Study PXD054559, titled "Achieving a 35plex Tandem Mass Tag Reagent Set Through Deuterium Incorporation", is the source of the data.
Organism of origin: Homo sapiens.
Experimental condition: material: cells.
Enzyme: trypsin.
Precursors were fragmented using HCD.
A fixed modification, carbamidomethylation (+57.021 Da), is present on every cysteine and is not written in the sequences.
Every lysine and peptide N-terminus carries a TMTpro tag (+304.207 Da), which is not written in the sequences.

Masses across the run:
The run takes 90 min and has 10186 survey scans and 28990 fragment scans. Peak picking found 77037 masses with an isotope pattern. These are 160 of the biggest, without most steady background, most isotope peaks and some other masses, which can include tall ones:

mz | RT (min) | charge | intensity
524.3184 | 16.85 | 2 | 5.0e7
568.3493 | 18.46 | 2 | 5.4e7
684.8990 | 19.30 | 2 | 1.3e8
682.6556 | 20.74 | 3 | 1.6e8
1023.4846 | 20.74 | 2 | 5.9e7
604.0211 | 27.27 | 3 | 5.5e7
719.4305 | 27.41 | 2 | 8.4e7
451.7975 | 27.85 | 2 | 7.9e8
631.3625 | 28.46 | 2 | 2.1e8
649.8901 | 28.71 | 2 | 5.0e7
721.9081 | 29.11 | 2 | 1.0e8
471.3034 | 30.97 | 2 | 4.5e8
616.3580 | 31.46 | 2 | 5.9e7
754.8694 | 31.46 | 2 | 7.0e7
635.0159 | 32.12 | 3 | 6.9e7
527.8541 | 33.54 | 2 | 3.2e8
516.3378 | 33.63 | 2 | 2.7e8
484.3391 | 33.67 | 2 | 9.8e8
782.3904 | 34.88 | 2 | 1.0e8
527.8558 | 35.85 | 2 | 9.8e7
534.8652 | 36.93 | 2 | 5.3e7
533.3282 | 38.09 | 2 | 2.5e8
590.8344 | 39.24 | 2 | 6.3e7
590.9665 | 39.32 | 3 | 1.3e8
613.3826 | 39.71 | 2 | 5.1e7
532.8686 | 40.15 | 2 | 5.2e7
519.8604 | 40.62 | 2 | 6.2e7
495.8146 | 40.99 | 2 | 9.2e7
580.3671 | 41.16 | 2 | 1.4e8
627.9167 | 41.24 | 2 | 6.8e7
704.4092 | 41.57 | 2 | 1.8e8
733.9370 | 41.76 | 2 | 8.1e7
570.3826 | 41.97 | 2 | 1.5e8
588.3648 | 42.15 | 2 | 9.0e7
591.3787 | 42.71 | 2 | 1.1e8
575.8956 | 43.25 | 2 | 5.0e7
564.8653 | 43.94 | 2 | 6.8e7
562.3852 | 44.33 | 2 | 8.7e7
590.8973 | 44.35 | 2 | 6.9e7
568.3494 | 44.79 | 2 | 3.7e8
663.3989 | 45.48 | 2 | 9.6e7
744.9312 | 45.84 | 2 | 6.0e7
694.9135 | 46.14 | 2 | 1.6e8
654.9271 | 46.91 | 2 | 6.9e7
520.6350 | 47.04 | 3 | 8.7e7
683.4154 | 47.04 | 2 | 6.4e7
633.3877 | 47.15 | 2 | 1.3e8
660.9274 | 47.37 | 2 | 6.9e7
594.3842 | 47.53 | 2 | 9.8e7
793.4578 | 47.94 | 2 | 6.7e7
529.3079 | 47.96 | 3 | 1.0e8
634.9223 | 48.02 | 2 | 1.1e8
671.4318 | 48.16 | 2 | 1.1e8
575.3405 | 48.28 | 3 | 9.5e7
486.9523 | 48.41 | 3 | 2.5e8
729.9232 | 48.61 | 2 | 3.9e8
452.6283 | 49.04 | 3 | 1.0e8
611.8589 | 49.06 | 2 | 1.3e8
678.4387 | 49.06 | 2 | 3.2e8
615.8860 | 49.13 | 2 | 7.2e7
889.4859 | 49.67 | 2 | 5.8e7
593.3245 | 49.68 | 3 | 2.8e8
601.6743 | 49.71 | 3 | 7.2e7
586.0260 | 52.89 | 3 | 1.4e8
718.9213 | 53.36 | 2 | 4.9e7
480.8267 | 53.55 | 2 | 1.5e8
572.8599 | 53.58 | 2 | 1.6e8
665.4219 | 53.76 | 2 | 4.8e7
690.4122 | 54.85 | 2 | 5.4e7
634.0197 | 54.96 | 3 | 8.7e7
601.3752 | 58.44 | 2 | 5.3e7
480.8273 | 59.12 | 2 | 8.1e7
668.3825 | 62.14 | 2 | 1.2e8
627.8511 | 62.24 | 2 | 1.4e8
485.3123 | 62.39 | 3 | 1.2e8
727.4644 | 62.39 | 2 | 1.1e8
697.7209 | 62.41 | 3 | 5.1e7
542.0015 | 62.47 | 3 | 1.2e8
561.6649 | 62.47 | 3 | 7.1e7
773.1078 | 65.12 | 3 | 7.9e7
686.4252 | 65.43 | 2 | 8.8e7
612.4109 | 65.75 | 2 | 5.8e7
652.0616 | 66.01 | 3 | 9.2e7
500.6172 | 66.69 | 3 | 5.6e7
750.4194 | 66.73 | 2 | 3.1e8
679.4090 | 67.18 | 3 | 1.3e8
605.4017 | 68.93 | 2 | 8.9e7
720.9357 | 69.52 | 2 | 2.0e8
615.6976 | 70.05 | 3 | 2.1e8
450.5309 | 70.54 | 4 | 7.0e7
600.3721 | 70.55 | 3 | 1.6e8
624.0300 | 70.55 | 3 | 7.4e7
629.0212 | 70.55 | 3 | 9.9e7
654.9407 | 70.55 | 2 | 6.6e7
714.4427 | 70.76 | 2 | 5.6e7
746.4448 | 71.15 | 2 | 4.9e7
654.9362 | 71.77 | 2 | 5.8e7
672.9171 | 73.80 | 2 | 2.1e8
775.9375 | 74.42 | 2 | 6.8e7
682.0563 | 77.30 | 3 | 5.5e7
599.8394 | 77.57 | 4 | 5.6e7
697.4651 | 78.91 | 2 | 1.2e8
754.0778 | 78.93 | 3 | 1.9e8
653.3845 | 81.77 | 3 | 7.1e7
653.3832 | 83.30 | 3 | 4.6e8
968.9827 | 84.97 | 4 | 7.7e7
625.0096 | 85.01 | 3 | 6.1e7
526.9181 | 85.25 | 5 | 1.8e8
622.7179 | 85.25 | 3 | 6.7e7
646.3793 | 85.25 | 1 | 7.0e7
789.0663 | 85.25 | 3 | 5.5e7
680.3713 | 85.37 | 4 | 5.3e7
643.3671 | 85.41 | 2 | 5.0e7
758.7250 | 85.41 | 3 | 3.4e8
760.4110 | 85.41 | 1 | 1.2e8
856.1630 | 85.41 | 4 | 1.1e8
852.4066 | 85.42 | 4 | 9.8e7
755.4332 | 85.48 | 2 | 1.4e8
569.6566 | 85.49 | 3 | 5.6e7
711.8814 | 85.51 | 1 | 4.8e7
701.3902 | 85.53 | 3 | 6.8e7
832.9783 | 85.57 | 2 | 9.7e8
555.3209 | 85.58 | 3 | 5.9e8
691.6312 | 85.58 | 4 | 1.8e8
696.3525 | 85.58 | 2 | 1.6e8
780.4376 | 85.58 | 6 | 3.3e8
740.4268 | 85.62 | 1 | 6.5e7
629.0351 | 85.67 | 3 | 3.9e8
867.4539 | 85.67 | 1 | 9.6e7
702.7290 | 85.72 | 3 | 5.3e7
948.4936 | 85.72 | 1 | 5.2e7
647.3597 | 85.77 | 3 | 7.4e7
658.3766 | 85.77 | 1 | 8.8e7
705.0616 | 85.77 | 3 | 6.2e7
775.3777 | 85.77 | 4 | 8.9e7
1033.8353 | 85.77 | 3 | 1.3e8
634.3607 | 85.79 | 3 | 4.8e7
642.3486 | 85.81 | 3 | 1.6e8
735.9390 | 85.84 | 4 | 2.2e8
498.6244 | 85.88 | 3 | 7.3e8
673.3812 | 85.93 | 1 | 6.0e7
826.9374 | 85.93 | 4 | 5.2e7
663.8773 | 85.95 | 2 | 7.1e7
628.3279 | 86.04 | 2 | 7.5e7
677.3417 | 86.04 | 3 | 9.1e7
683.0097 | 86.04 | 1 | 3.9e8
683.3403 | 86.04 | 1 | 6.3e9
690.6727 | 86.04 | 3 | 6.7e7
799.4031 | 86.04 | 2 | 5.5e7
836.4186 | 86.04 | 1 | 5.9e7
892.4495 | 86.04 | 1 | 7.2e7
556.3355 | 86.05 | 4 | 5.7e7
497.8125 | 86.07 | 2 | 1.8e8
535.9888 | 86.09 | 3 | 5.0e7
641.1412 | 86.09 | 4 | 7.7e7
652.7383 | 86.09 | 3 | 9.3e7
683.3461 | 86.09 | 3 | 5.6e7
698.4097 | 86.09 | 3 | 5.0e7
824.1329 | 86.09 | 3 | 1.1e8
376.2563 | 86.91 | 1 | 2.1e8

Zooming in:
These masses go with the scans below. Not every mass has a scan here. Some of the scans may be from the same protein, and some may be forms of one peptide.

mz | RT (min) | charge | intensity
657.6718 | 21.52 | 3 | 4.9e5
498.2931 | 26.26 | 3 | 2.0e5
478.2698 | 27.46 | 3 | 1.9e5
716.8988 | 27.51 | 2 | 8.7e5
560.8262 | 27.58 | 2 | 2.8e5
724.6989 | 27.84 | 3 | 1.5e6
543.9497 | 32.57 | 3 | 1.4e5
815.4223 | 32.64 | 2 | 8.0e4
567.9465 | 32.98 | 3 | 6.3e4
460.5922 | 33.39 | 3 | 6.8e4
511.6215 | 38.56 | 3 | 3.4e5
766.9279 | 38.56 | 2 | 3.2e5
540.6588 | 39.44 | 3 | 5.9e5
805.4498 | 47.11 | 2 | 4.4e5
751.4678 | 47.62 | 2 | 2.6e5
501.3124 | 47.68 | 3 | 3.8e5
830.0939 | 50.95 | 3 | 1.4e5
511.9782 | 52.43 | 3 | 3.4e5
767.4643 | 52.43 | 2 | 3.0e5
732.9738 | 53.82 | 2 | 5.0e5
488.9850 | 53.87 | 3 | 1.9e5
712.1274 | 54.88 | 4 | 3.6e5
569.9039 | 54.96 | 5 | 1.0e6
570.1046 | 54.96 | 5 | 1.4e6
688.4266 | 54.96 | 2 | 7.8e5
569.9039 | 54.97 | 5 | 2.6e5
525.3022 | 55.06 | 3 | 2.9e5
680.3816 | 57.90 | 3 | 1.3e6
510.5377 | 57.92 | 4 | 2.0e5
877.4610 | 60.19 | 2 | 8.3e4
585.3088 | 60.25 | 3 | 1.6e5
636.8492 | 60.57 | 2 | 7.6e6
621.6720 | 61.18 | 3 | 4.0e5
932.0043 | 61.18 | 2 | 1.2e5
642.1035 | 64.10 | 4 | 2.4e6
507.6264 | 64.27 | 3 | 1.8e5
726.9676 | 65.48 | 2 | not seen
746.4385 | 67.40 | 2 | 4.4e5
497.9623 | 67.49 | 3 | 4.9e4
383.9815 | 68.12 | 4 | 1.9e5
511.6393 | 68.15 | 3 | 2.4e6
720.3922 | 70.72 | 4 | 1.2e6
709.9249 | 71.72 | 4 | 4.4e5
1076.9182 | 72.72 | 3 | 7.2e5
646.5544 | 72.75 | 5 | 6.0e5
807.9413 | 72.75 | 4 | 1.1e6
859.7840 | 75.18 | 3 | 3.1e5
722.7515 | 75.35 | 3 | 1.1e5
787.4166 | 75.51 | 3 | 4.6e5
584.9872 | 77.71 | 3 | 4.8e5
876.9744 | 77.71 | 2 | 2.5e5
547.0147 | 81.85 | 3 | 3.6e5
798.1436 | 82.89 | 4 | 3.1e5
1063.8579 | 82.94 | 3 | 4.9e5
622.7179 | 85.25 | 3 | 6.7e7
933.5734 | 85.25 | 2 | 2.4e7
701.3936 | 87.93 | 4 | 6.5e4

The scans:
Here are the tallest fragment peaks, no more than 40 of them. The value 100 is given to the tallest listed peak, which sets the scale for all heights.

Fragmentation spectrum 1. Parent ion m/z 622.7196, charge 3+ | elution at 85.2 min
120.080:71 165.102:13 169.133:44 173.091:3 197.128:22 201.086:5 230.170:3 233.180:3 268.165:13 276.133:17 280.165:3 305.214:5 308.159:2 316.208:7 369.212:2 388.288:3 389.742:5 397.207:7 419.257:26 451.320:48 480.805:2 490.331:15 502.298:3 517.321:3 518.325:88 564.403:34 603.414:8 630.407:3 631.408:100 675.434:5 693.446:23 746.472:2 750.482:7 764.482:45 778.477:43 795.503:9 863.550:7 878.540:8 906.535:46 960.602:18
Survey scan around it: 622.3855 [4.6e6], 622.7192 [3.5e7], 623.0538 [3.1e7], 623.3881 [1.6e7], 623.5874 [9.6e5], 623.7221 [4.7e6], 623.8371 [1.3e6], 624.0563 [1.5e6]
Peptide matches:
- NVIFQPVAELK, probability 0.99
Source protein: ATP-dependent 6-phosphofructokinase, platelet type (PFKP, Q01813)
Fragment ions: {"F immonium": 120.080, "int PV-CO": 169.133, "int AE-CO": 173.091, "int PV": 197.128, "int AE": 201.086, "int PVA": 268.165, "int FQ": 276.133, "tag ion": 305.214, "int PVAE": 397.207, "b1": 419.257, "y1": 451.320, "y6^2": 480.805, "a2": 490.331, "b2": 518.325, "y2": 564.403, "a3": 603.414, "b3": 631.408, "y3-H2O": 675.434, "y3": 693.446, "y4-H2O": 746.472, "a4": 750.482, "y4": 764.482, "b4": 778.477, "y5": 863.550, "a5": 878.540, "b5": 906.535, "y6": 960.602}

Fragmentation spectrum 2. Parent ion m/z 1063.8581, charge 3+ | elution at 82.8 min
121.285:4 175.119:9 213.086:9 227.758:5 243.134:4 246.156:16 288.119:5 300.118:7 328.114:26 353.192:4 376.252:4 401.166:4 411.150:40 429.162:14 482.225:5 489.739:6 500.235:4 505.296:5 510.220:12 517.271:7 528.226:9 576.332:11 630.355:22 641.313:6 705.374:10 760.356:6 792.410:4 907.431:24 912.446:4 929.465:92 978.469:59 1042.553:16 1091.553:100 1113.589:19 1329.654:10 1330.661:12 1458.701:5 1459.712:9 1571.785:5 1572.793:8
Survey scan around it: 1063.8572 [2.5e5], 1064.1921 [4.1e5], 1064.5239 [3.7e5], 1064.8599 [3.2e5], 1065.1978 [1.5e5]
Peptide matches:
- AEAESDALPDDTVIESEALPSDIAAEAR, probability 0.99
Source protein: ATP-dependent RNA helicase DDX24 (DDX24, Q9GZR7)
Fragment ions: {"y1": 175.119, "int PD": 213.086, "int IE": 243.134, "y2": 246.156, "int AES": 288.119, "int PSD": 300.118, "int PDD": 328.114, "b1": 376.252, "int PDDT": 429.162, "b2": 505.296, "y5": 517.271, "int PDDTV": 528.226, "b3": 576.332, "y6": 630.355, "int PDDTVI": 641.313, "b4": 705.374, "b5": 792.410, "b6": 907.431, "y9-NH3": 912.446, "y9": 929.465, "b7": 978.469, "y10": 1042.553, "b8": 1091.553, "y11": 1113.589, "y13": 1329.654, "y13 iso1": 1330.661, "y14": 1458.701, "y15": 1571.785, "y15 iso1": 1572.793}

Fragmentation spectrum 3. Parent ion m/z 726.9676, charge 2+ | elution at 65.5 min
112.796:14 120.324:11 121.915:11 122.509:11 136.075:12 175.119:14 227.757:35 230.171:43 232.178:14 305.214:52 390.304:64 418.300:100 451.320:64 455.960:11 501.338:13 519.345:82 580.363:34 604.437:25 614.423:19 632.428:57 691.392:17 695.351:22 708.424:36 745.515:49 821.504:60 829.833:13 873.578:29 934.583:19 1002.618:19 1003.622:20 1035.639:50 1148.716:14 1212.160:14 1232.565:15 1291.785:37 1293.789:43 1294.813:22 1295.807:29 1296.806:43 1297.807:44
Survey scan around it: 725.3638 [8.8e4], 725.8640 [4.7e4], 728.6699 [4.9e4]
Peptide matches:
- ITILQEK, probability 0.99
Source protein: AT-rich interactive domain-containing protein 4B (ARID4B, Q4LE39)
Fragment ions: {"tag ion": 305.214, "a1": 390.304, "b1": 418.300, "y1": 451.320, "b2-H2O": 501.338, "b2": 519.345, "y2": 580.363, "a3": 604.437, "b3-H2O": 614.423, "b3": 632.428, "y3-NH3": 691.392, "y3": 708.424, "b4": 745.515, "y4": 821.504, "b5": 873.578, "y5": 934.583, "b6": 1002.618, "b6 iso1": 1003.622, "y6": 1035.639}

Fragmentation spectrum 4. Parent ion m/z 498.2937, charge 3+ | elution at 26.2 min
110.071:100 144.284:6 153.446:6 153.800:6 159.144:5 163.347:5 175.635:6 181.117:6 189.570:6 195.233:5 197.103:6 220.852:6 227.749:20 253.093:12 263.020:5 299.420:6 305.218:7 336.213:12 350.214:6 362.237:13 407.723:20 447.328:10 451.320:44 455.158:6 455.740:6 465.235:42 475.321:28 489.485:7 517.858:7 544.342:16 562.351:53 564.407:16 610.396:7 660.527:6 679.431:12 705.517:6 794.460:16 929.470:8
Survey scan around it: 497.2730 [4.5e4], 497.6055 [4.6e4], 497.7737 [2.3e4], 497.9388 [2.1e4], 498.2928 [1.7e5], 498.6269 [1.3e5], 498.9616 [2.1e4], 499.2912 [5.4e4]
Peptide matches:
- HTRDDLK, probability 0.85
- another sequence or form, probability 0.15
Source protein: Cyclin-L1 (CCNL1, Q9UK58)
Fragment ions: {"H immonium": 110.071, "b3^2": 350.214, "b4^2": 407.723, "y1": 451.320, "b5^2": 465.235, "y2": 564.407, "y3": 679.431, "y4": 794.460, "b5": 929.470}

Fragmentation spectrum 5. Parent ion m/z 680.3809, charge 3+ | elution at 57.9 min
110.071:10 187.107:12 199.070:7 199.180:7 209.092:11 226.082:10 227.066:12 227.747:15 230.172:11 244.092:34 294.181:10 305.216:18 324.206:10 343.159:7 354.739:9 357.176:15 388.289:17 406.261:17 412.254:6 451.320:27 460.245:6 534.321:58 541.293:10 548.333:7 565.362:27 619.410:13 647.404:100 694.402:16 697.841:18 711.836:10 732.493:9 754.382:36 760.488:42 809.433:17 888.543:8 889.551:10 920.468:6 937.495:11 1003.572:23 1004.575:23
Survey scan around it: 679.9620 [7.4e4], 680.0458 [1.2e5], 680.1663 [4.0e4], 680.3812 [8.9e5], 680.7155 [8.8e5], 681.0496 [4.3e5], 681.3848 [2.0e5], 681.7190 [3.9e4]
Peptide matches:
- TQLLQDVQDENK, probability 0.99
Source protein: Kinectin (KTN1, Q86UP2)
Fragment ions: {"int QD": 244.092, "tag ion": 305.216, "int QDV": 343.159, "int LQD": 357.176, "b1": 406.261, "y1": 451.320, "y5-H2O^2": 460.245, "b2": 534.321, "y2-NH3": 548.333, "y2": 565.362, "a3": 619.410, "b3": 647.404, "y3": 694.402, "a4": 732.493, "b4": 760.488, "y4": 809.433, "b5": 888.543, "y5-NH3": 920.468, "y5": 937.495, "b6": 1003.572, "b6 iso1": 1004.575}

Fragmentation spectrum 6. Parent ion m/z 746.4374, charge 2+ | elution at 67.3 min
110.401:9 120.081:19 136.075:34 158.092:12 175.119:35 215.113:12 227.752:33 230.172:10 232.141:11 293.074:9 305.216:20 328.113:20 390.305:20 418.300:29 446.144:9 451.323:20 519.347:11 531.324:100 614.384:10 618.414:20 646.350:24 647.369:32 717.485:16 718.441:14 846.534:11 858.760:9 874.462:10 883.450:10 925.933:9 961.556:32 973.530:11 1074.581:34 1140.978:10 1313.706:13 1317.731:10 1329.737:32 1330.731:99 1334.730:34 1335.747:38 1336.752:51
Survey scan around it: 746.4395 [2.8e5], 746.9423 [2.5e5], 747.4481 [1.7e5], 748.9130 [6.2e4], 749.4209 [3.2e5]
Peptide matches:
- LTVVEDVTVGR, probability 0.99
Source protein: Isoform 2 of Zinc finger FYVE domain-containing protein 21 (ZFYVE21, Q9BQ24-2) (or a close relative)
Fragment ions: {"y1-NH3": 158.092, "y1": 175.119, "y2-NH3": 215.113, "y2": 232.141, "tag ion": 305.216, "a1": 390.305, "b1": 418.300, "b2": 519.347, "y5": 531.324, "b3": 618.414, "y6": 646.350, "b4": 717.485, "b5": 846.534, "y8": 874.462, "b6": 961.556, "y9": 973.530, "y10": 1074.581}

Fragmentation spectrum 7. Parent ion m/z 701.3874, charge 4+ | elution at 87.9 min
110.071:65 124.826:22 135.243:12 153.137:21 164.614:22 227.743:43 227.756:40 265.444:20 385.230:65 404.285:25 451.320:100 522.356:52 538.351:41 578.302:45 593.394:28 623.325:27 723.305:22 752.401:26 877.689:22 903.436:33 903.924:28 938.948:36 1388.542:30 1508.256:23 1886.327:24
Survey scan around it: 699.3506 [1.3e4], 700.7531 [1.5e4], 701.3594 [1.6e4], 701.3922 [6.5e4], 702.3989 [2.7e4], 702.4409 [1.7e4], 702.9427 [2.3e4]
Peptide matches: unassigned

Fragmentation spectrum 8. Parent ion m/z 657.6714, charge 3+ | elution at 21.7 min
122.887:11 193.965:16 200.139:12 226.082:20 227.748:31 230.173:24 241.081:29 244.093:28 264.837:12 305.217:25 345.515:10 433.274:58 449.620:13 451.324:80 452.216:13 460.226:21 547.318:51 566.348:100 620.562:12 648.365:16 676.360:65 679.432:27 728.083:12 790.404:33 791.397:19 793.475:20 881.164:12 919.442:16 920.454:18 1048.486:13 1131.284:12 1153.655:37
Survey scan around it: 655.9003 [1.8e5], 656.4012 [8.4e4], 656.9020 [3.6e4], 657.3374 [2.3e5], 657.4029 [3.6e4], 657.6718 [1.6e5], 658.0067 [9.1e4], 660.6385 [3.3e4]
Peptide matches:
- QNENEEENLDK selected as M+1, probability 0.99
Source protein: ATP-dependent RNA helicase DDX24 (DDX24, Q9GZR7)
Fragment ions: {"int NE-H2O": 226.082, "int NE": 244.093, "tag ion": 305.217, "b1": 433.274, "y1": 451.324, "b2": 547.318, "y2": 566.348, "a3": 648.365, "b3": 676.360, "y3": 679.432, "b4": 790.404, "y4": 793.475, "b5": 919.442, "b5 iso1": 920.454, "b6": 1048.486}

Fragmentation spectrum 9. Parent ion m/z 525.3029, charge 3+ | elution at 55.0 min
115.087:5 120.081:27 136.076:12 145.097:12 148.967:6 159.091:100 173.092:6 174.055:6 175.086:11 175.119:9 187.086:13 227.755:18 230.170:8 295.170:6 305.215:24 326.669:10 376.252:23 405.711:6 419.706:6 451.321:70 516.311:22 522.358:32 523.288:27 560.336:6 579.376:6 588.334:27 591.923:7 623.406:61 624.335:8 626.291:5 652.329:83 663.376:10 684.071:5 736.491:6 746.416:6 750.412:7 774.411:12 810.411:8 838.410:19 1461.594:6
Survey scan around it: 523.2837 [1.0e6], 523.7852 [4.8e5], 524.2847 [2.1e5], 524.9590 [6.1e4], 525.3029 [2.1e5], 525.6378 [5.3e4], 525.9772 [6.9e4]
Peptide matches:
- AM[Oxidation]EWITAK, probability 0.99
Source protein: ATP-dependent 6-phosphofructokinase, platelet type (PFKP, Q01813)
Fragment ions: {"int TA-CO": 145.097, "W immonium": 159.091, "int TA": 173.092, "tag ion": 305.215, "b1": 376.252, "y1": 451.321, "y2": 522.358, "b2": 523.288, "b3-CH4SO": 588.334, "y3": 623.406, "a3": 624.335, "b3": 652.329, "y4": 736.491, "b4-CH4SO": 774.411, "a4": 810.411, "b4": 838.410}

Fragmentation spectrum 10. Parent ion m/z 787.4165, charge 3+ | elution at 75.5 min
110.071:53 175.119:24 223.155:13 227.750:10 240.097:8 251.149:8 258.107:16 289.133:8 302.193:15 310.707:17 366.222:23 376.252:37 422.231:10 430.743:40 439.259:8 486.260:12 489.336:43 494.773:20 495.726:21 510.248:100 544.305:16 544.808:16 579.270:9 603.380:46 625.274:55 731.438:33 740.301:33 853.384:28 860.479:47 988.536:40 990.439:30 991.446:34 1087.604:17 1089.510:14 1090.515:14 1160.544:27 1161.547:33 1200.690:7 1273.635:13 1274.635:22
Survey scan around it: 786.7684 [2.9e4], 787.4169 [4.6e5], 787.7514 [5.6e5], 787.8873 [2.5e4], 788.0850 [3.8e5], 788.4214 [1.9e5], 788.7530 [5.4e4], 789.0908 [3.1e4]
Peptide matches:
- ALNQEQVIAVHIDN[Deamidated]GFMR, probability 0.99
Source protein: GMP synthase [glutamine-hydrolyzing] (GMPS, P49915)
Fragment ions: {"H immonium": 110.071, "y1": 175.119, "int HI-CO": 223.155, "int QE-H2O": 240.097, "int HI": 251.149, "int QE": 258.107, "y2-NH3": 289.133, "b1": 376.252, "b2": 489.336, "y8^2": 495.726, "y4": 510.248, "b3": 603.380, "y5": 625.274, "b4": 731.438, "y6": 740.301, "y7": 853.384, "b5": 860.479, "b6": 988.536, "y8": 990.439, "y8 iso1": 991.446, "b7": 1087.604, "y9": 1089.510, "y9 iso1": 1090.515, "y10": 1160.544, "y10 iso1": 1161.547, "b8": 1200.690, "y11": 1273.635}

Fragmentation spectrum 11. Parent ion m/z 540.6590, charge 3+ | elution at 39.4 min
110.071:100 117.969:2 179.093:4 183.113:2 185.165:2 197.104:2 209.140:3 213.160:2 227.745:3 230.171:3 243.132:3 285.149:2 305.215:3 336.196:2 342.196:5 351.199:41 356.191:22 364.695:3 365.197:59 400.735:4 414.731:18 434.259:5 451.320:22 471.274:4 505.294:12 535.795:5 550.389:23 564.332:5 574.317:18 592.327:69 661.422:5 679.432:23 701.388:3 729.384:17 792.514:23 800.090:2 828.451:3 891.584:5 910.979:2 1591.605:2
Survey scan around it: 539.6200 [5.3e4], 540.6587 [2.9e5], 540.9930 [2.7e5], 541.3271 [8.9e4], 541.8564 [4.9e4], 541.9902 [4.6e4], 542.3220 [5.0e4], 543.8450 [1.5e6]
Peptide matches:
- EASHVLEVK, probability 0.99
Source protein: Serine/threonine-protein kinase MRCK beta (CDC42BPB, Q9Y5S2)
Fragment ions: {"H immonium": 110.071, "int VL-CO": 185.165, "int VL": 213.160, "int LE": 243.132, "tag ion": 305.215, "b4-H2O^2": 356.191, "b4^2": 365.197, "b5^2": 414.731, "b1": 434.259, "y1": 451.320, "b6^2": 471.274, "b2": 505.294, "b7^2": 535.795, "y2": 550.389, "a3": 564.332, "b3-H2O": 574.317, "b3": 592.327, "y3-H2O": 661.422, "y3": 679.432, "a4": 701.388, "b4": 729.384, "y4": 792.514, "b5": 828.451, "y5": 891.584}

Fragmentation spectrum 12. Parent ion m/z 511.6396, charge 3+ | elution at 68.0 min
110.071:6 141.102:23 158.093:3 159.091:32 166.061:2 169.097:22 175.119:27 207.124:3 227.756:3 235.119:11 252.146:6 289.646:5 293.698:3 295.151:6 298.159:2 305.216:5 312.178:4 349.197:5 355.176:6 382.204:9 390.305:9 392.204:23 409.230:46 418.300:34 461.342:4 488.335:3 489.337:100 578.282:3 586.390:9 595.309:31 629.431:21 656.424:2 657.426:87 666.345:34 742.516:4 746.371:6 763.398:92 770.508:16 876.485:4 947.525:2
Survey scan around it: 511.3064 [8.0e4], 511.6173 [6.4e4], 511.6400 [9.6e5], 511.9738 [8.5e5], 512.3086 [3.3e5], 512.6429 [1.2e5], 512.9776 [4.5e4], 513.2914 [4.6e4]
Peptide matches:
- LAPALPAWPHR, probability 0.99
Source protein: 28S rRNA (cytosine-C(5))-methyltransferase (NSUN5, Q96P11)
Fragment ions: {"H immonium": 110.071, "int AP-CO": 141.102, "y1-NH3": 158.093, "W immonium": 159.091, "int AP": 169.097, "y1": 175.119, "int PH-CO": 207.124, "int PH": 235.119, "y4-NH3^2": 289.646, "y2-NH3": 295.151, "y4^2": 298.159, "tag ion": 305.216, "y2": 312.178, "int PAW": 355.176, "y6^2": 382.204, "a1": 390.305, "y3-NH3": 392.204, "y3": 409.230, "b1": 418.300, "a2": 461.342, "b2": 489.337, "y4-NH3": 578.282, "b3": 586.390, "y4": 595.309, "a4": 629.431, "b4": 657.426, "y5": 666.345, "a5": 742.516, "y6-NH3": 746.371, "y6": 763.398, "b5": 770.508, "y7": 876.485, "y8": 947.525}

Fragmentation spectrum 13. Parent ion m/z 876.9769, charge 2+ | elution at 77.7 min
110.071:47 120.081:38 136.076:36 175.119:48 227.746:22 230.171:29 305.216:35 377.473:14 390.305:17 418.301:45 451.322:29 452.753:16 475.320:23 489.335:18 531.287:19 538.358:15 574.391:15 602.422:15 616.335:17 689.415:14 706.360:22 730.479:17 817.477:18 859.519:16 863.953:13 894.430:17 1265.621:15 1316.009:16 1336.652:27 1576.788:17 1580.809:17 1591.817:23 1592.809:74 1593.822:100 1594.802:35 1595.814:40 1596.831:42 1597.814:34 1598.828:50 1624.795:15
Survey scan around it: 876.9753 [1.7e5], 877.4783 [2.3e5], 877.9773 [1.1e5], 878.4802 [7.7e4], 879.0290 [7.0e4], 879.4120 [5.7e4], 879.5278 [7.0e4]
Peptide matches:
- LALQEFSELNER, probability 0.99
Source protein: Serine/threonine-protein kinase MRCK beta (CDC42BPB, Q9Y5S2)
Fragment ions: {"F immonium": 120.081, "y1": 175.119, "tag ion": 305.216, "a1": 390.305, "b1": 418.301, "b2": 489.335, "y4": 531.287, "b3": 602.422, "b4": 730.479, "b5": 859.519, "y7": 894.430}

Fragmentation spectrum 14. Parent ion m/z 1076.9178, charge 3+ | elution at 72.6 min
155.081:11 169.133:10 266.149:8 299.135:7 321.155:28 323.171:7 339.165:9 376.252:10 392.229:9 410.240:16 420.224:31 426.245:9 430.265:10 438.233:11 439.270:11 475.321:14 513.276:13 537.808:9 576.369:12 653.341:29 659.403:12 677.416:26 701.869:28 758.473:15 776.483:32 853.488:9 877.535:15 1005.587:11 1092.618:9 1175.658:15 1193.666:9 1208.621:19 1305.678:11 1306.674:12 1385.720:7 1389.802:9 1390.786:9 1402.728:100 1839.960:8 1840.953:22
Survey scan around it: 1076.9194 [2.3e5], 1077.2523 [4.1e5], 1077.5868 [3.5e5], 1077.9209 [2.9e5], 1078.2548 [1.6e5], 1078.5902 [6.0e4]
Peptide matches:
- AVTTVTQSTPVPGPSVPPPEELQVSPGPR, probability 0.99
Source protein: Host cell factor 1 (HCFC1, P51610)
Fragment ions: {"int PG": 155.081, "int PGPS": 339.165, "b1": 376.252, "y4": 426.245, "int PGPSV": 438.233, "b2": 475.321, "y5": 513.276, "b3": 576.369, "y12^2": 653.341, "b4-H2O": 659.403, "b4": 677.416, "y13^2": 701.869, "b5-H2O": 758.473, "b5": 776.483, "y8": 853.488, "b6": 877.535, "b7": 1005.587, "b8": 1092.618, "b9-H2O": 1175.658, "b9": 1193.666, "y11": 1208.621, "y12": 1305.678, "y12 iso1": 1306.674, "y13-NH3": 1385.720, "b11": 1389.802, "y13": 1402.728, "y18": 1839.960}

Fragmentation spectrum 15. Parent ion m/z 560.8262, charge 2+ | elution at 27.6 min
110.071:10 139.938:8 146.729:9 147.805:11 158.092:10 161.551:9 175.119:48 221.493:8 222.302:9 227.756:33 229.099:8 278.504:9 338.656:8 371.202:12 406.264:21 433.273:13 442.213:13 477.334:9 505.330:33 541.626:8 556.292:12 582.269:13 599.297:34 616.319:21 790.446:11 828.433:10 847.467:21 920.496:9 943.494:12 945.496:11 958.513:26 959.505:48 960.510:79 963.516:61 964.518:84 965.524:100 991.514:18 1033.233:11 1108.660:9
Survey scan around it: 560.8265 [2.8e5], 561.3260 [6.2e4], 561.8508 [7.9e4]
Peptide matches:
- TVPMGGVR, probability 0.85
- another sequence or form, probability 0.15
Source protein: Host cell factor 1 (HCFC1, P51610)
Fragment ions: {"y1-NH3": 158.092, "y1": 175.119, "y4-NH3": 371.202, "b1": 406.264, "int PMGGV": 442.213, "a2": 477.334, "b2": 505.330, "y6-NH3": 599.297, "y6": 616.319, "b5": 790.446, "b6": 847.467}

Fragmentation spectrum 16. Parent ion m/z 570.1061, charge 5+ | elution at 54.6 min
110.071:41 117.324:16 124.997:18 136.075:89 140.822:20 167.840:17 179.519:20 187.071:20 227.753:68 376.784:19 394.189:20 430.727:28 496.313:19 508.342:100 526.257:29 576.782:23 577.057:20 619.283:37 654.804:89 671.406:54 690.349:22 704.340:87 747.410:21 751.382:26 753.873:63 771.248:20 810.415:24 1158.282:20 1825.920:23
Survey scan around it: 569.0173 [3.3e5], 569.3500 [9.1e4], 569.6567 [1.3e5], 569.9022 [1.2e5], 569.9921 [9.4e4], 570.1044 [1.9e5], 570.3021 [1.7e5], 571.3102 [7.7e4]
Peptide matches:
- DGHHHYEGAVVILDAGAQYGK selected as M+1, probability 0.99
Source protein: GMP synthase [glutamine-hydrolyzing] (GMPS, P49915)
Fragment ions: {"H immonium": 110.071, "Y immonium": 136.075, "int EG": 187.071, "b7^3": 394.189, "y2": 508.342, "b6^2": 526.257, "b8^2": 619.283, "b9^2": 654.804, "y3": 671.406, "b10^2": 704.340, "b4": 751.382, "b11^2": 753.873, "b12^2": 810.415}

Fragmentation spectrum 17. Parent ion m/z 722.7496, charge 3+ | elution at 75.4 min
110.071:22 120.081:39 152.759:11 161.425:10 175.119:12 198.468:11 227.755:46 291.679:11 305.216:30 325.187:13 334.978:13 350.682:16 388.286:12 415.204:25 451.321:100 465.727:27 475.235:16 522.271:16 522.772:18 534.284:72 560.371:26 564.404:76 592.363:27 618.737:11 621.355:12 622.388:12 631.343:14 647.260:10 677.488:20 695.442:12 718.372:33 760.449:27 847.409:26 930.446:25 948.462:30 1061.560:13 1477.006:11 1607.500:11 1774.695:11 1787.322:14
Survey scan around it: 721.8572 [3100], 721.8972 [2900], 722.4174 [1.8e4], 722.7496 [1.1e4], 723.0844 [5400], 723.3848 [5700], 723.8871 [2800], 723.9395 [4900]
Peptide matches:
- GGDPSETLQGELILK selected as M+1, probability 0.99
Source protein: Rho guanine nucleotide exchange factor 18 (ARHGEF18, Q6ZSZ5)
Fragment ions: {"tag ion": 305.216, "y1": 451.321, "b3": 534.284, "y2": 564.404, "b4": 631.343, "y3": 677.488, "b5": 718.372, "b6": 847.409, "b7-H2O": 930.446, "b7": 948.462, "b8": 1061.560}

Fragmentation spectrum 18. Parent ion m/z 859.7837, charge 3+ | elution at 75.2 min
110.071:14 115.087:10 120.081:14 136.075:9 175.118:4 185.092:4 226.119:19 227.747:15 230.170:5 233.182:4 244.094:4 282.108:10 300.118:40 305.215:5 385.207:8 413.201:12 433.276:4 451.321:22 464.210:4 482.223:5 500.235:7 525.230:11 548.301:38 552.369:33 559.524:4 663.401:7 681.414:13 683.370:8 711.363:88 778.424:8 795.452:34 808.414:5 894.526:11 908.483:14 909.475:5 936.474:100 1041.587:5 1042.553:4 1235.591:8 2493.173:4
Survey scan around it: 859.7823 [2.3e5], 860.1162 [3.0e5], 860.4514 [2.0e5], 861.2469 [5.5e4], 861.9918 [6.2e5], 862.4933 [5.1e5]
Peptide matches:
- QDYPQPSDLSTFVNETK, probability 0.99
Source protein: Transforming acidic coiled-coil-containing protein 2 (TACC2, O95359)
Fragment ions: {"F immonium": 120.081, "Y immonium": 136.075, "int PS": 185.092, "int PQ": 226.119, "int NE": 244.094, "int PSD-H2O": 282.108, "int PSD": 300.118, "tag ion": 305.215, "int PSDL": 413.201, "b1": 433.276, "y1": 451.321, "int PSDLS": 500.235, "int PQPSD": 525.230, "b2": 548.301, "y2": 552.369, "y3-H2O": 663.401, "y3": 681.414, "a3": 683.370, "b3": 711.363, "y4-NH3": 778.424, "y4": 795.452, "b4": 808.414, "y5": 894.526, "a5": 908.483, "b5": 936.474, "y6": 1041.587, "b8": 1235.591}

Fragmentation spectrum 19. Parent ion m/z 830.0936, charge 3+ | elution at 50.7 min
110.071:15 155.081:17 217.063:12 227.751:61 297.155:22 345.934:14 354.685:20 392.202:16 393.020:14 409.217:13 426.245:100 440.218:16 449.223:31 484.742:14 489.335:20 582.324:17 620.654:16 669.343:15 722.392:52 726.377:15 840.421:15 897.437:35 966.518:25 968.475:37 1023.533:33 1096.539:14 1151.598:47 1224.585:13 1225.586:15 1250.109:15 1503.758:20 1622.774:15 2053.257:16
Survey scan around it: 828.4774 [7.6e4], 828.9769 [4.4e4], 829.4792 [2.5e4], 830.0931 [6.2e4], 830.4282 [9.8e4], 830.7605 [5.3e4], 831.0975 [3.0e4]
Peptide matches:
- GYGSGGGGAQQLGAGPFPAQPPGR, probability 0.99
Source protein: Homeobox protein Hox-A10 (HOXA10, P31260)
Fragment ions: {"int GP": 155.081, "int PAQ": 297.155, "y4-NH3": 409.217, "y4": 426.245, "b3": 582.324, "b4": 669.343, "y7": 722.392, "b5": 726.377, "b7": 840.421, "b8": 897.437, "y9": 966.518, "b9": 968.475, "y10": 1023.533, "b10": 1096.539, "y12": 1151.598, "b11": 1224.585, "b11 iso1": 1225.586, "y15-NH3": 1503.758}

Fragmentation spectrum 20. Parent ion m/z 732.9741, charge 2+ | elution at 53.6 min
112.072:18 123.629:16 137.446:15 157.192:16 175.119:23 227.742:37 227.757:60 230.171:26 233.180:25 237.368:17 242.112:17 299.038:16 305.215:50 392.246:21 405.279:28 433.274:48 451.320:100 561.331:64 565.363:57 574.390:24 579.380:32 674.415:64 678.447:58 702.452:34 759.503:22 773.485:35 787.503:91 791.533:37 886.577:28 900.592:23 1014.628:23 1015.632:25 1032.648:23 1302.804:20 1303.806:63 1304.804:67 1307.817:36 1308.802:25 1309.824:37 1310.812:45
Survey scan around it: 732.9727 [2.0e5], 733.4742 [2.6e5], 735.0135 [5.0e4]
Peptide matches:
- QQLLLNK, probability 0.98
Source protein: Rho guanine nucleotide exchange factor 18 (ARHGEF18, Q6ZSZ5) (or a close relative)
Fragment ions: {"tag ion": 305.215, "a1": 405.279, "b1": 433.274, "y1": 451.320, "b2": 561.331, "y2": 565.363, "b3": 674.415, "y3": 678.447, "a4": 759.503, "b4": 787.503, "y4": 791.533, "b5": 900.592, "b6": 1014.628, "b6 iso1": 1015.632}

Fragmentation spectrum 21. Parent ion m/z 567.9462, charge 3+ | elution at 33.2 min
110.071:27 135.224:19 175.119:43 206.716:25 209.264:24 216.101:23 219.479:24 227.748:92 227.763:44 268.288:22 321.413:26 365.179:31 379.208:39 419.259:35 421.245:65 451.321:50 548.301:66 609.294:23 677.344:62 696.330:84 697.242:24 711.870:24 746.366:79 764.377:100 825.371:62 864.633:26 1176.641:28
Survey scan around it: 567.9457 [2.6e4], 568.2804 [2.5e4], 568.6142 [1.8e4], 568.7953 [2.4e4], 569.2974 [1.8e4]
Peptide matches:
- NEESLESTEGFR, probability 0.99
Source protein: Calcineurin-binding protein cabin-1 (CABIN1, Q9Y6J0)
Fragment ions: {"y1": 175.119, "y3": 379.208, "b1": 419.259, "b2": 548.301, "y5": 609.294, "b3": 677.344, "y6": 696.330, "b4-H2O": 746.366, "b4": 764.377, "y7": 825.371}

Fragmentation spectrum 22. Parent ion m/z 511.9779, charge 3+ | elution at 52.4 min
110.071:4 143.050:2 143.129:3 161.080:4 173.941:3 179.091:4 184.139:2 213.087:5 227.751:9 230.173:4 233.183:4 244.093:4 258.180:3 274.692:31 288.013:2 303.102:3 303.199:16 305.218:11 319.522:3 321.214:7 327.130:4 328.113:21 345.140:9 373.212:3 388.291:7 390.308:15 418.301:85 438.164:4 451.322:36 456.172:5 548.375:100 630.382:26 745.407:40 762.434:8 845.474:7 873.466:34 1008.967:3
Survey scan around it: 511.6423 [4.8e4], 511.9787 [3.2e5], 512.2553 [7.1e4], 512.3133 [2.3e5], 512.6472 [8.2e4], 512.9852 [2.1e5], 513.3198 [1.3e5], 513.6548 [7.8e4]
Peptide matches:
- LPDDQIPK, probability 0.99
Source protein: ATP-dependent 6-phosphofructokinase, platelet type (PFKP, Q01813)
Fragment ions: {"int PD": 213.087, "int DQ": 244.093, "y2^2": 274.692, "tag ion": 305.218, "int PDD": 328.113, "a1": 390.308, "b1": 418.301, "y1": 451.322, "int PDDQ": 456.172, "y2": 548.375, "b3": 630.382, "b4": 745.407, "a5": 845.474, "b5": 873.466}

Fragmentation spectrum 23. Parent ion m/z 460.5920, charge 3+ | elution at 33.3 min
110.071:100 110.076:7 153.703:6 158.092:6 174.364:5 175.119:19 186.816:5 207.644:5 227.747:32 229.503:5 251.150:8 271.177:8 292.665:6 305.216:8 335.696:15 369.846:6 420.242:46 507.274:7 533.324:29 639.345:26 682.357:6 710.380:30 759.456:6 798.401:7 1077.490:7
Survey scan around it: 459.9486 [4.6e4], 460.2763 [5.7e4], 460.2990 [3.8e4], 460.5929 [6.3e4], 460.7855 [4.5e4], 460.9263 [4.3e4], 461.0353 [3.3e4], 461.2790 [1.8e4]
Peptide matches:
- DIHAYTSLR, probability 0.99
Source protein: Isoform 2 of Zinc finger FYVE domain-containing protein 21 (ZFYVE21, Q9BQ24-2)
Fragment ions: {"H immonium": 110.071, "y1-NH3": 158.092, "y1": 175.119, "int IH": 251.150, "y2-NH3": 271.177, "tag ion": 305.216, "b3^2": 335.696, "b1": 420.242, "b2": 533.324, "y5": 639.345, "y6": 710.380}

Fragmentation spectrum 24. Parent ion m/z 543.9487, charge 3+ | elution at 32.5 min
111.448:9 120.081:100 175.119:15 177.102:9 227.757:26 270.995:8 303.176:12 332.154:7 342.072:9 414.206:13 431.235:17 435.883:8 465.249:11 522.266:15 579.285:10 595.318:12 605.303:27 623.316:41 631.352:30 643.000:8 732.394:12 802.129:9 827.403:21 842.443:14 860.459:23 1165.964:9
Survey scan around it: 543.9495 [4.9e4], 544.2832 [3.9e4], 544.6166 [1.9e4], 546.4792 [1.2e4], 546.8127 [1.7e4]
Peptide matches:
- CGTFGATSLQQR, probability 0.99
Source protein: Dynein axonemal assembly factor 10 (DNAAF10, Q96MX6)
Fragment ions: {"F immonium": 120.081, "y1": 175.119, "y2": 303.176, "y3-NH3": 414.206, "y3": 431.235, "b1": 465.249, "b2": 522.266, "a3": 595.318, "b3-H2O": 605.303, "b3": 623.316, "y5": 631.352, "y6": 732.394, "b5": 827.403, "y8-H2O": 842.443, "y8": 860.459}

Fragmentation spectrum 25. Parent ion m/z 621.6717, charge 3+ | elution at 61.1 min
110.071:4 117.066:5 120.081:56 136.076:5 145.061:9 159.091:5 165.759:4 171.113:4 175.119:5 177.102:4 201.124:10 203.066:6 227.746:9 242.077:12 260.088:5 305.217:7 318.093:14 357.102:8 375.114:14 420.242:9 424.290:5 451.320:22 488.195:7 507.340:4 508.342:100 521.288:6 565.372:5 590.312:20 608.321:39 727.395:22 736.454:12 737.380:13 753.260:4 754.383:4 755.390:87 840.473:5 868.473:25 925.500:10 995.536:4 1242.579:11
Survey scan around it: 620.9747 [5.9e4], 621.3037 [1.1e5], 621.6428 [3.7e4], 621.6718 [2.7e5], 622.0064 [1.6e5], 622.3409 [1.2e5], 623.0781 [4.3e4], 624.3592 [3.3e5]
Peptide matches:
- DTSFLGSDDIGK, probability 0.99
Source protein: RANBP2-like and GRIP domain-containing protein 5/6 (RGPD5, Q99666) (or a close relative)
Fragment ions: {"int GS-CO": 117.066, "F immonium": 120.081, "int GS": 145.061, "int LG": 171.113, "int SD": 203.066, "int GSD-H2O": 242.077, "int GSD": 260.088, "tag ion": 305.217, "int SDD": 318.093, "int GSDD": 375.114, "b1": 420.242, "y1": 451.320, "y2": 508.342, "b2": 521.288, "b3-H2O": 590.312, "b3": 608.321, "a4": 727.395, "y4": 736.454, "b4-H2O": 737.380, "b4": 755.390, "a5": 840.473, "b5": 868.473, "b6": 925.500, "y7": 995.536, "b9": 1242.579}

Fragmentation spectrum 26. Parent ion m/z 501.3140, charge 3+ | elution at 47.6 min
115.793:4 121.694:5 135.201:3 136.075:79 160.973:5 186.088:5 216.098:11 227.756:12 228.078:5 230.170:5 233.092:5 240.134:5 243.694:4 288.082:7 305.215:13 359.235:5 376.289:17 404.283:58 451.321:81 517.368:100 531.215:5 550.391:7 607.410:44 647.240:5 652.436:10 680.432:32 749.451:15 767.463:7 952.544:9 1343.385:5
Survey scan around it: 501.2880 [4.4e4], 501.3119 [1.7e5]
Peptide matches:
- VLYSQGVK, probability 0.99
Source protein: RANBP2-like and GRIP domain-containing protein 5/6 (RGPD5, Q99666) (or a close relative)
Fragment ions: {"Y immonium": 136.075, "int QG": 186.088, "int SQ": 216.098, "tag ion": 305.215, "a1": 376.289, "b1": 404.283, "y1": 451.321, "b2": 517.368, "y2": 550.391, "y3": 607.410, "a3": 652.436, "b3": 680.432, "b4-H2O": 749.451, "b4": 767.463, "b6": 952.544}

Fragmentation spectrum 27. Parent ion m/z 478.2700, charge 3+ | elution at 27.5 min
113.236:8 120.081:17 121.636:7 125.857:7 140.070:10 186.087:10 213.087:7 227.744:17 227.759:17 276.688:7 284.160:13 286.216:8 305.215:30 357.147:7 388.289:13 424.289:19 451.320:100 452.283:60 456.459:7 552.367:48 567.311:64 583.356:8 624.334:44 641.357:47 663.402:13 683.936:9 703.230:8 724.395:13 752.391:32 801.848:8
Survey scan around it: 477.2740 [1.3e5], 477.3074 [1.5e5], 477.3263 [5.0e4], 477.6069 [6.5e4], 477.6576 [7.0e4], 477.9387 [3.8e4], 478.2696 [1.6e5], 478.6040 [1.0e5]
Peptide matches:
- FDGQETK, probability 0.99
Source protein: 3'-5' exoribonuclease 1 (ERI1, Q8IV48)
Fragment ions: {"F immonium": 120.081, "int GQ": 186.087, "y2^2": 276.688, "tag ion": 305.215, "a1": 424.289, "y1": 451.320, "b1": 452.283, "y2": 552.367, "b2": 567.311, "b3": 624.334, "y3-H2O": 663.402, "a4": 724.395, "b4": 752.391}

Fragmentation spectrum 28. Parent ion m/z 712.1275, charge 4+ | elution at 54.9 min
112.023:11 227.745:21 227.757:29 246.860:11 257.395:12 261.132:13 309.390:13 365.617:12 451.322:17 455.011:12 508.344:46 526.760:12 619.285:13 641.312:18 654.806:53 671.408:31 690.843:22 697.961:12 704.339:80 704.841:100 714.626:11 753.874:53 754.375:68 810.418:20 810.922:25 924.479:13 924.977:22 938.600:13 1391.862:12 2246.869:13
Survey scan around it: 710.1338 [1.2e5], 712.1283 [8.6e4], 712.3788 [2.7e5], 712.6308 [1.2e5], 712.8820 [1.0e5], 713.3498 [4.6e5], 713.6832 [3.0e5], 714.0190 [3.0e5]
Peptide matches:
- DGHHHYEGAVVILDAGAQYGK, probability 0.90
Source protein: GMP synthase [glutamine-hydrolyzing] (GMPS, P49915)
Fragment ions: {"y1": 451.322, "y2": 508.344, "b8^2": 619.285, "b9^2": 654.806, "y3": 671.408, "b10^2": 704.339, "b10^2 iso1": 704.841, "b11^2": 753.874, "b11^2 iso1": 754.375, "b12^2": 810.418, "b12^2 iso1": 810.922, "b14^2": 924.479, "b14^2 iso1": 924.977}

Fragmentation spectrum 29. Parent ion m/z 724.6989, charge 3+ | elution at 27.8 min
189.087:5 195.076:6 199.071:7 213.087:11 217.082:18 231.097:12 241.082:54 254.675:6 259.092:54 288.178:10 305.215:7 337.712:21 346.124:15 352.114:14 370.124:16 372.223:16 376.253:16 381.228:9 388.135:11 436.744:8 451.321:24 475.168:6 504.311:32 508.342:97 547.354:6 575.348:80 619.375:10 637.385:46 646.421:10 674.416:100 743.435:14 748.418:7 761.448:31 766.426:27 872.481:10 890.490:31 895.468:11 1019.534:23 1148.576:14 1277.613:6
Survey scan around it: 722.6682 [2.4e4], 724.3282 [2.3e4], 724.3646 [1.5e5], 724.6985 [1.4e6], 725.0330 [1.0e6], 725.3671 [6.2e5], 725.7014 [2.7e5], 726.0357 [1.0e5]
Peptide matches:
- AQAVSEEEEEEEGK, probability 0.99
Source protein: ATP-dependent RNA helicase DDX24 (DDX24, Q9GZR7)
Fragment ions: {"int SE-CO": 189.087, "int SE-H2O": 199.071, "int SE": 217.082, "int EE-CO": 231.097, "int EE-H2O": 241.082, "y2^2": 254.675, "int EE": 259.092, "tag ion": 305.215, "int SEE": 346.124, "int EEE-H2O": 370.124, "b1": 376.253, "int EEE": 388.135, "y1": 451.321, "int SEEE": 475.168, "b2": 504.311, "y2": 508.342, "a3": 547.354, "b3": 575.348, "y3-H2O": 619.375, "y3": 637.385, "a4": 646.421, "b4": 674.416, "b5-H2O": 743.435, "y4-H2O": 748.418, "b5": 761.448, "y4": 766.426, "b6-H2O": 872.481, "b6": 890.490, "y5": 895.468, "b7": 1019.534, "b8": 1148.576, "b9": 1277.613}

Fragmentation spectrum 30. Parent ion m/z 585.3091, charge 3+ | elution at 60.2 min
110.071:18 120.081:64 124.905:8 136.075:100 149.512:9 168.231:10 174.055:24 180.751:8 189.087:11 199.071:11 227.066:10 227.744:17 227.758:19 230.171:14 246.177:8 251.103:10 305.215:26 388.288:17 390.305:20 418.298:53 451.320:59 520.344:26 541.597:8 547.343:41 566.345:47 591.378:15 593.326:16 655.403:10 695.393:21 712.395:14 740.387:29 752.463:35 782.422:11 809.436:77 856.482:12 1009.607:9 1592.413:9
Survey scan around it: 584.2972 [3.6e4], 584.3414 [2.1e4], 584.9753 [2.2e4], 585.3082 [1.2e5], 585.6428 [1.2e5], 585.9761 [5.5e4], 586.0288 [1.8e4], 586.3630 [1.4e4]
Peptide matches:
- LEFDYSEDK, probability 0.99
Source protein: Transforming acidic coiled-coil-containing protein 2 (TACC2, O95359)
Fragment ions: {"F immonium": 120.081, "Y immonium": 136.075, "int YS": 251.103, "tag ion": 305.215, "a1": 390.305, "b1": 418.298, "y1": 451.320, "b2": 547.343, "y2": 566.345, "y3": 695.393, "y4": 782.422, "b4": 809.436}

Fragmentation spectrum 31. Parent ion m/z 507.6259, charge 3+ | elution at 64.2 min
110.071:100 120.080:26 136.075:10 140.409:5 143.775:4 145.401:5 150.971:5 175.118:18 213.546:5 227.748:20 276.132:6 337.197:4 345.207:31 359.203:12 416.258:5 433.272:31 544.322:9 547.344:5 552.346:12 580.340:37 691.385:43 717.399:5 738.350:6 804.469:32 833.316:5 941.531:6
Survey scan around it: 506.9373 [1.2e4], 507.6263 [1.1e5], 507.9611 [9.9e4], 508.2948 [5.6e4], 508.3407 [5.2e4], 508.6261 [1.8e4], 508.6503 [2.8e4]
Peptide matches:
- QFHLFQLQR, probability 0.99
Source protein: Cullin-9 (CUL9, Q8IWT3)
Fragment ions: {"H immonium": 110.071, "F immonium": 120.080, "y1": 175.118, "int FQ": 276.132, "b3^2": 359.203, "y3": 416.258, "b1": 433.272, "y4": 544.322, "a2": 552.346, "b2": 580.340, "y5": 691.385, "b3": 717.399, "y6": 804.469, "y7": 941.531}

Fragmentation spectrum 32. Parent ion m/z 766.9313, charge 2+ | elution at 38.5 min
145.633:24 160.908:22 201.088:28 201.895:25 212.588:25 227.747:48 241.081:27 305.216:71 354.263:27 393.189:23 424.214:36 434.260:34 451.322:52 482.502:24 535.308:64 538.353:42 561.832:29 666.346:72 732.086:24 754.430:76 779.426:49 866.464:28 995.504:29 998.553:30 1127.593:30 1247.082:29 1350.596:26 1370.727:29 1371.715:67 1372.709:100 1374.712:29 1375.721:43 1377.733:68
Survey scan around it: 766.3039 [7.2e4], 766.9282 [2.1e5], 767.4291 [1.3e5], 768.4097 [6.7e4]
Peptide matches:
- TEMLSESK, probability 0.99
Source protein: ASNSD1 upstream open reading frame protein (ASDURF, L0R819)
Fragment ions: {"tag ion": 305.216, "y5^2": 434.260, "y1": 451.322, "b2": 535.308, "y2": 538.353, "b3": 666.346, "y4": 754.430, "b4": 779.426, "b5": 866.464, "b6": 995.504, "y6": 998.553, "y7": 1127.593}

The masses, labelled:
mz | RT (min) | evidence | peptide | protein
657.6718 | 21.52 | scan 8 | QNENEEENLDK selected as M+1 | DDX24
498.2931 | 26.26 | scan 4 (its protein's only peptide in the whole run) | HTRDDLK | CCNL1 (rests on one peptide)
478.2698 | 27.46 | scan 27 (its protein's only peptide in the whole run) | FDGQETK | ERI1 (rests on one peptide)
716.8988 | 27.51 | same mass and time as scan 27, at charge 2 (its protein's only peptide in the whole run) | FDGQETK | ERI1 (rests on one peptide)
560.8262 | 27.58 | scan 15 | TVPMGGVR | HCFC1
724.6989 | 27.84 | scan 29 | AQAVSEEEEEEEGK | DDX24
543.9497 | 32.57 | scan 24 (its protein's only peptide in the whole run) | CGTFGATSLQQR | DNAAF10 (rests on one peptide)
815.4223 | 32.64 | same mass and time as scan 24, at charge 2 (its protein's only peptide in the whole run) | CGTFGATSLQQR | DNAAF10 (rests on one peptide)
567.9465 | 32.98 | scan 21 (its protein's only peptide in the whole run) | NEESLESTEGFR | CABIN1 (rests on one peptide)
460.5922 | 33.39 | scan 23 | DIHAYTSLR | ZFYVE21
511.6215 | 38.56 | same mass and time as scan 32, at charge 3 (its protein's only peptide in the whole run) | TEMLSESK | ASDURF (rests on one peptide)
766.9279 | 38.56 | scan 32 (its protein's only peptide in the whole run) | TEMLSESK | ASDURF (rests on one peptide)
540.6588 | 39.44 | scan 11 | EASHVLEVK | CDC42BPB
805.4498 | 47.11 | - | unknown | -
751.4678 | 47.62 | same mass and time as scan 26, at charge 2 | VLYSQGVK | RGPD5 (or a close relative)
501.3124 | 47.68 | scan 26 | VLYSQGVK | RGPD5 (or a close relative)
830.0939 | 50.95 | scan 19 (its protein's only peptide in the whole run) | GYGSGGGGAQQLGAGPFPAQPPGR | HOXA10 (rests on one peptide)
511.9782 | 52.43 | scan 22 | LPDDQIPK | PFKP
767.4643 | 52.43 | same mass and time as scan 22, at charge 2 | LPDDQIPK | PFKP
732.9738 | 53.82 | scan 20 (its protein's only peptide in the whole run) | QQLLLNK | ARHGEF18 (or a close relative) (rests on one peptide)
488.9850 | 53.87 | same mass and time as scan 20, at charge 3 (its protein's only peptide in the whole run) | QQLLLNK | ARHGEF18 (or a close relative) (rests on one peptide)
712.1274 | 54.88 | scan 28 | DGHHHYEGAVVILDAGAQYGK | GMPS
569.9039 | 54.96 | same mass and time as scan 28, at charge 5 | DGHHHYEGAVVILDAGAQYGK | GMPS
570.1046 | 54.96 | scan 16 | DGHHHYEGAVVILDAGAQYGK selected as M+1 | GMPS
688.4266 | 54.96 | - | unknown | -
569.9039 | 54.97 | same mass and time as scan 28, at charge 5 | DGHHHYEGAVVILDAGAQYGK | GMPS
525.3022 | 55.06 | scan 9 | AM[Oxidation]EWITAK | PFKP
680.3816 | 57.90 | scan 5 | TQLLQDVQDENK | KTN1
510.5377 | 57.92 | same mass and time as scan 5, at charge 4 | TQLLQDVQDENK | KTN1
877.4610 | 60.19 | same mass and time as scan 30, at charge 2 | LEFDYSEDK | TACC2
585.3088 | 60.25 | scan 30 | LEFDYSEDK | TACC2
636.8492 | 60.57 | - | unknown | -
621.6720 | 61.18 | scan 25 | DTSFLGSDDIGK | RGPD5 (or a close relative)
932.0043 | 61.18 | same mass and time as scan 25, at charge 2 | DTSFLGSDDIGK | RGPD5 (or a close relative)
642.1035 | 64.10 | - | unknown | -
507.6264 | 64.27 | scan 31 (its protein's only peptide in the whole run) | QFHLFQLQR | CUL9 (rests on one peptide)
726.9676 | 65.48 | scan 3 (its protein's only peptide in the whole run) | ITILQEK | ARID4B (rests on one peptide)
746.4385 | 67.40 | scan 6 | LTVVEDVTVGR | ZFYVE21 (or a close relative)
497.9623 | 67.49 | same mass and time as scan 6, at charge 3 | LTVVEDVTVGR | ZFYVE21 (or a close relative)
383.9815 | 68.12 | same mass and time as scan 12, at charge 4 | LAPALPAWPHR | NSUN5
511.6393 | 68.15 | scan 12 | LAPALPAWPHR | NSUN5
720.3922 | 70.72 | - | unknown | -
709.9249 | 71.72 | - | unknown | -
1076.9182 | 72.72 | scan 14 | AVTTVTQSTPVPGPSVPPPEELQVSPGPR | HCFC1
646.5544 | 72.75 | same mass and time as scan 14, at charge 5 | AVTTVTQSTPVPGPSVPPPEELQVSPGPR | HCFC1
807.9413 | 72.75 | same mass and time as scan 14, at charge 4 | AVTTVTQSTPVPGPSVPPPEELQVSPGPR | HCFC1
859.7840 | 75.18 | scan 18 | QDYPQPSDLSTFVNETK | TACC2
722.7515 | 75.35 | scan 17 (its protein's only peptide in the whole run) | GGDPSETLQGELILK selected as M+1 | ARHGEF18 (rests on one peptide)
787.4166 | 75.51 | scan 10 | ALNQEQVIAVHIDN[Deamidated]GFMR | GMPS
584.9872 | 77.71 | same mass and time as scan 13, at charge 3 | LALQEFSELNER | CDC42BPB
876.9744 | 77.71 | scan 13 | LALQEFSELNER | CDC42BPB
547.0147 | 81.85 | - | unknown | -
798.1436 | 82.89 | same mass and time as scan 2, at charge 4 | AEAESDALPDDTVIESEALPSDIAAEAR | DDX24
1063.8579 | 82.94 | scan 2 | AEAESDALPDDTVIESEALPSDIAAEAR | DDX24
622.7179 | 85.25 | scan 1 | NVIFQPVAELK | PFKP
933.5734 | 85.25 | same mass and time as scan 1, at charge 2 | NVIFQPVAELK | PFKP
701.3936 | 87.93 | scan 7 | unknown | -

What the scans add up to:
- Scans 1, 9 and 22: 3 peptides of ATP-dependent 6-phosphofructokinase, platelet type (PFKP, Q01813). These scans cover residues 401-408, 693-700 and 726-736 of its 784 residues.
- Scans 2, 8 and 29: 3 peptides of ATP-dependent RNA helicase DDX24 (DDX24, Q9GZR7). These scans cover residues 78-91, 291-318 and 353-363 of its 859 residues.
- Scans 6 and 23: 2 peptides of Isoform 2 of Zinc finger FYVE domain-containing protein 21 (ZFYVE21, Q9BQ24-2). These scans cover residues 178-186 and 219-229 of its 252 residues. 1 of the peptides could also come from a close relative.
- Scans 10, 16 and 28: 2 peptides of GMP synthase [glutamine-hydrolyzing] (GMPS, P49915). These scans cover residues 19-39 and 259-276 of its 693 residues.
- Scans 11 and 13: 2 peptides of Serine/threonine-protein kinase MRCK beta (CDC42BPB, Q9Y5S2). These scans cover residues 572-583 and 705-713 of its 1711 residues.
- Scans 14 and 15: 2 peptides of Host cell factor 1 (HCFC1, P51610). These scans cover residues 848-855 and 1483-1511 of its 2035 residues.
- Scans 17 and 20: 2 peptides of Rho guanine nucleotide exchange factor 18 (ARHGEF18, Q6ZSZ5). These scans cover residues 859-873 and 1269-1275 of its 1361 residues. 1 of the peptides could also come from a close relative.
- Scans 18 and 30: 2 peptides of Transforming acidic coiled-coil-containing protein 2 (TACC2, O95359). These scans cover residues 2265-2273 and 2493-2509 of its 2948 residues.
- Scans 25 and 26: 2 peptides of RANBP2-like and GRIP domain-containing protein 5/6 (RGPD5, Q99666). These scans cover residues 398-409 and 1058-1065 of its 1765 residues. Each could also come from a close relative.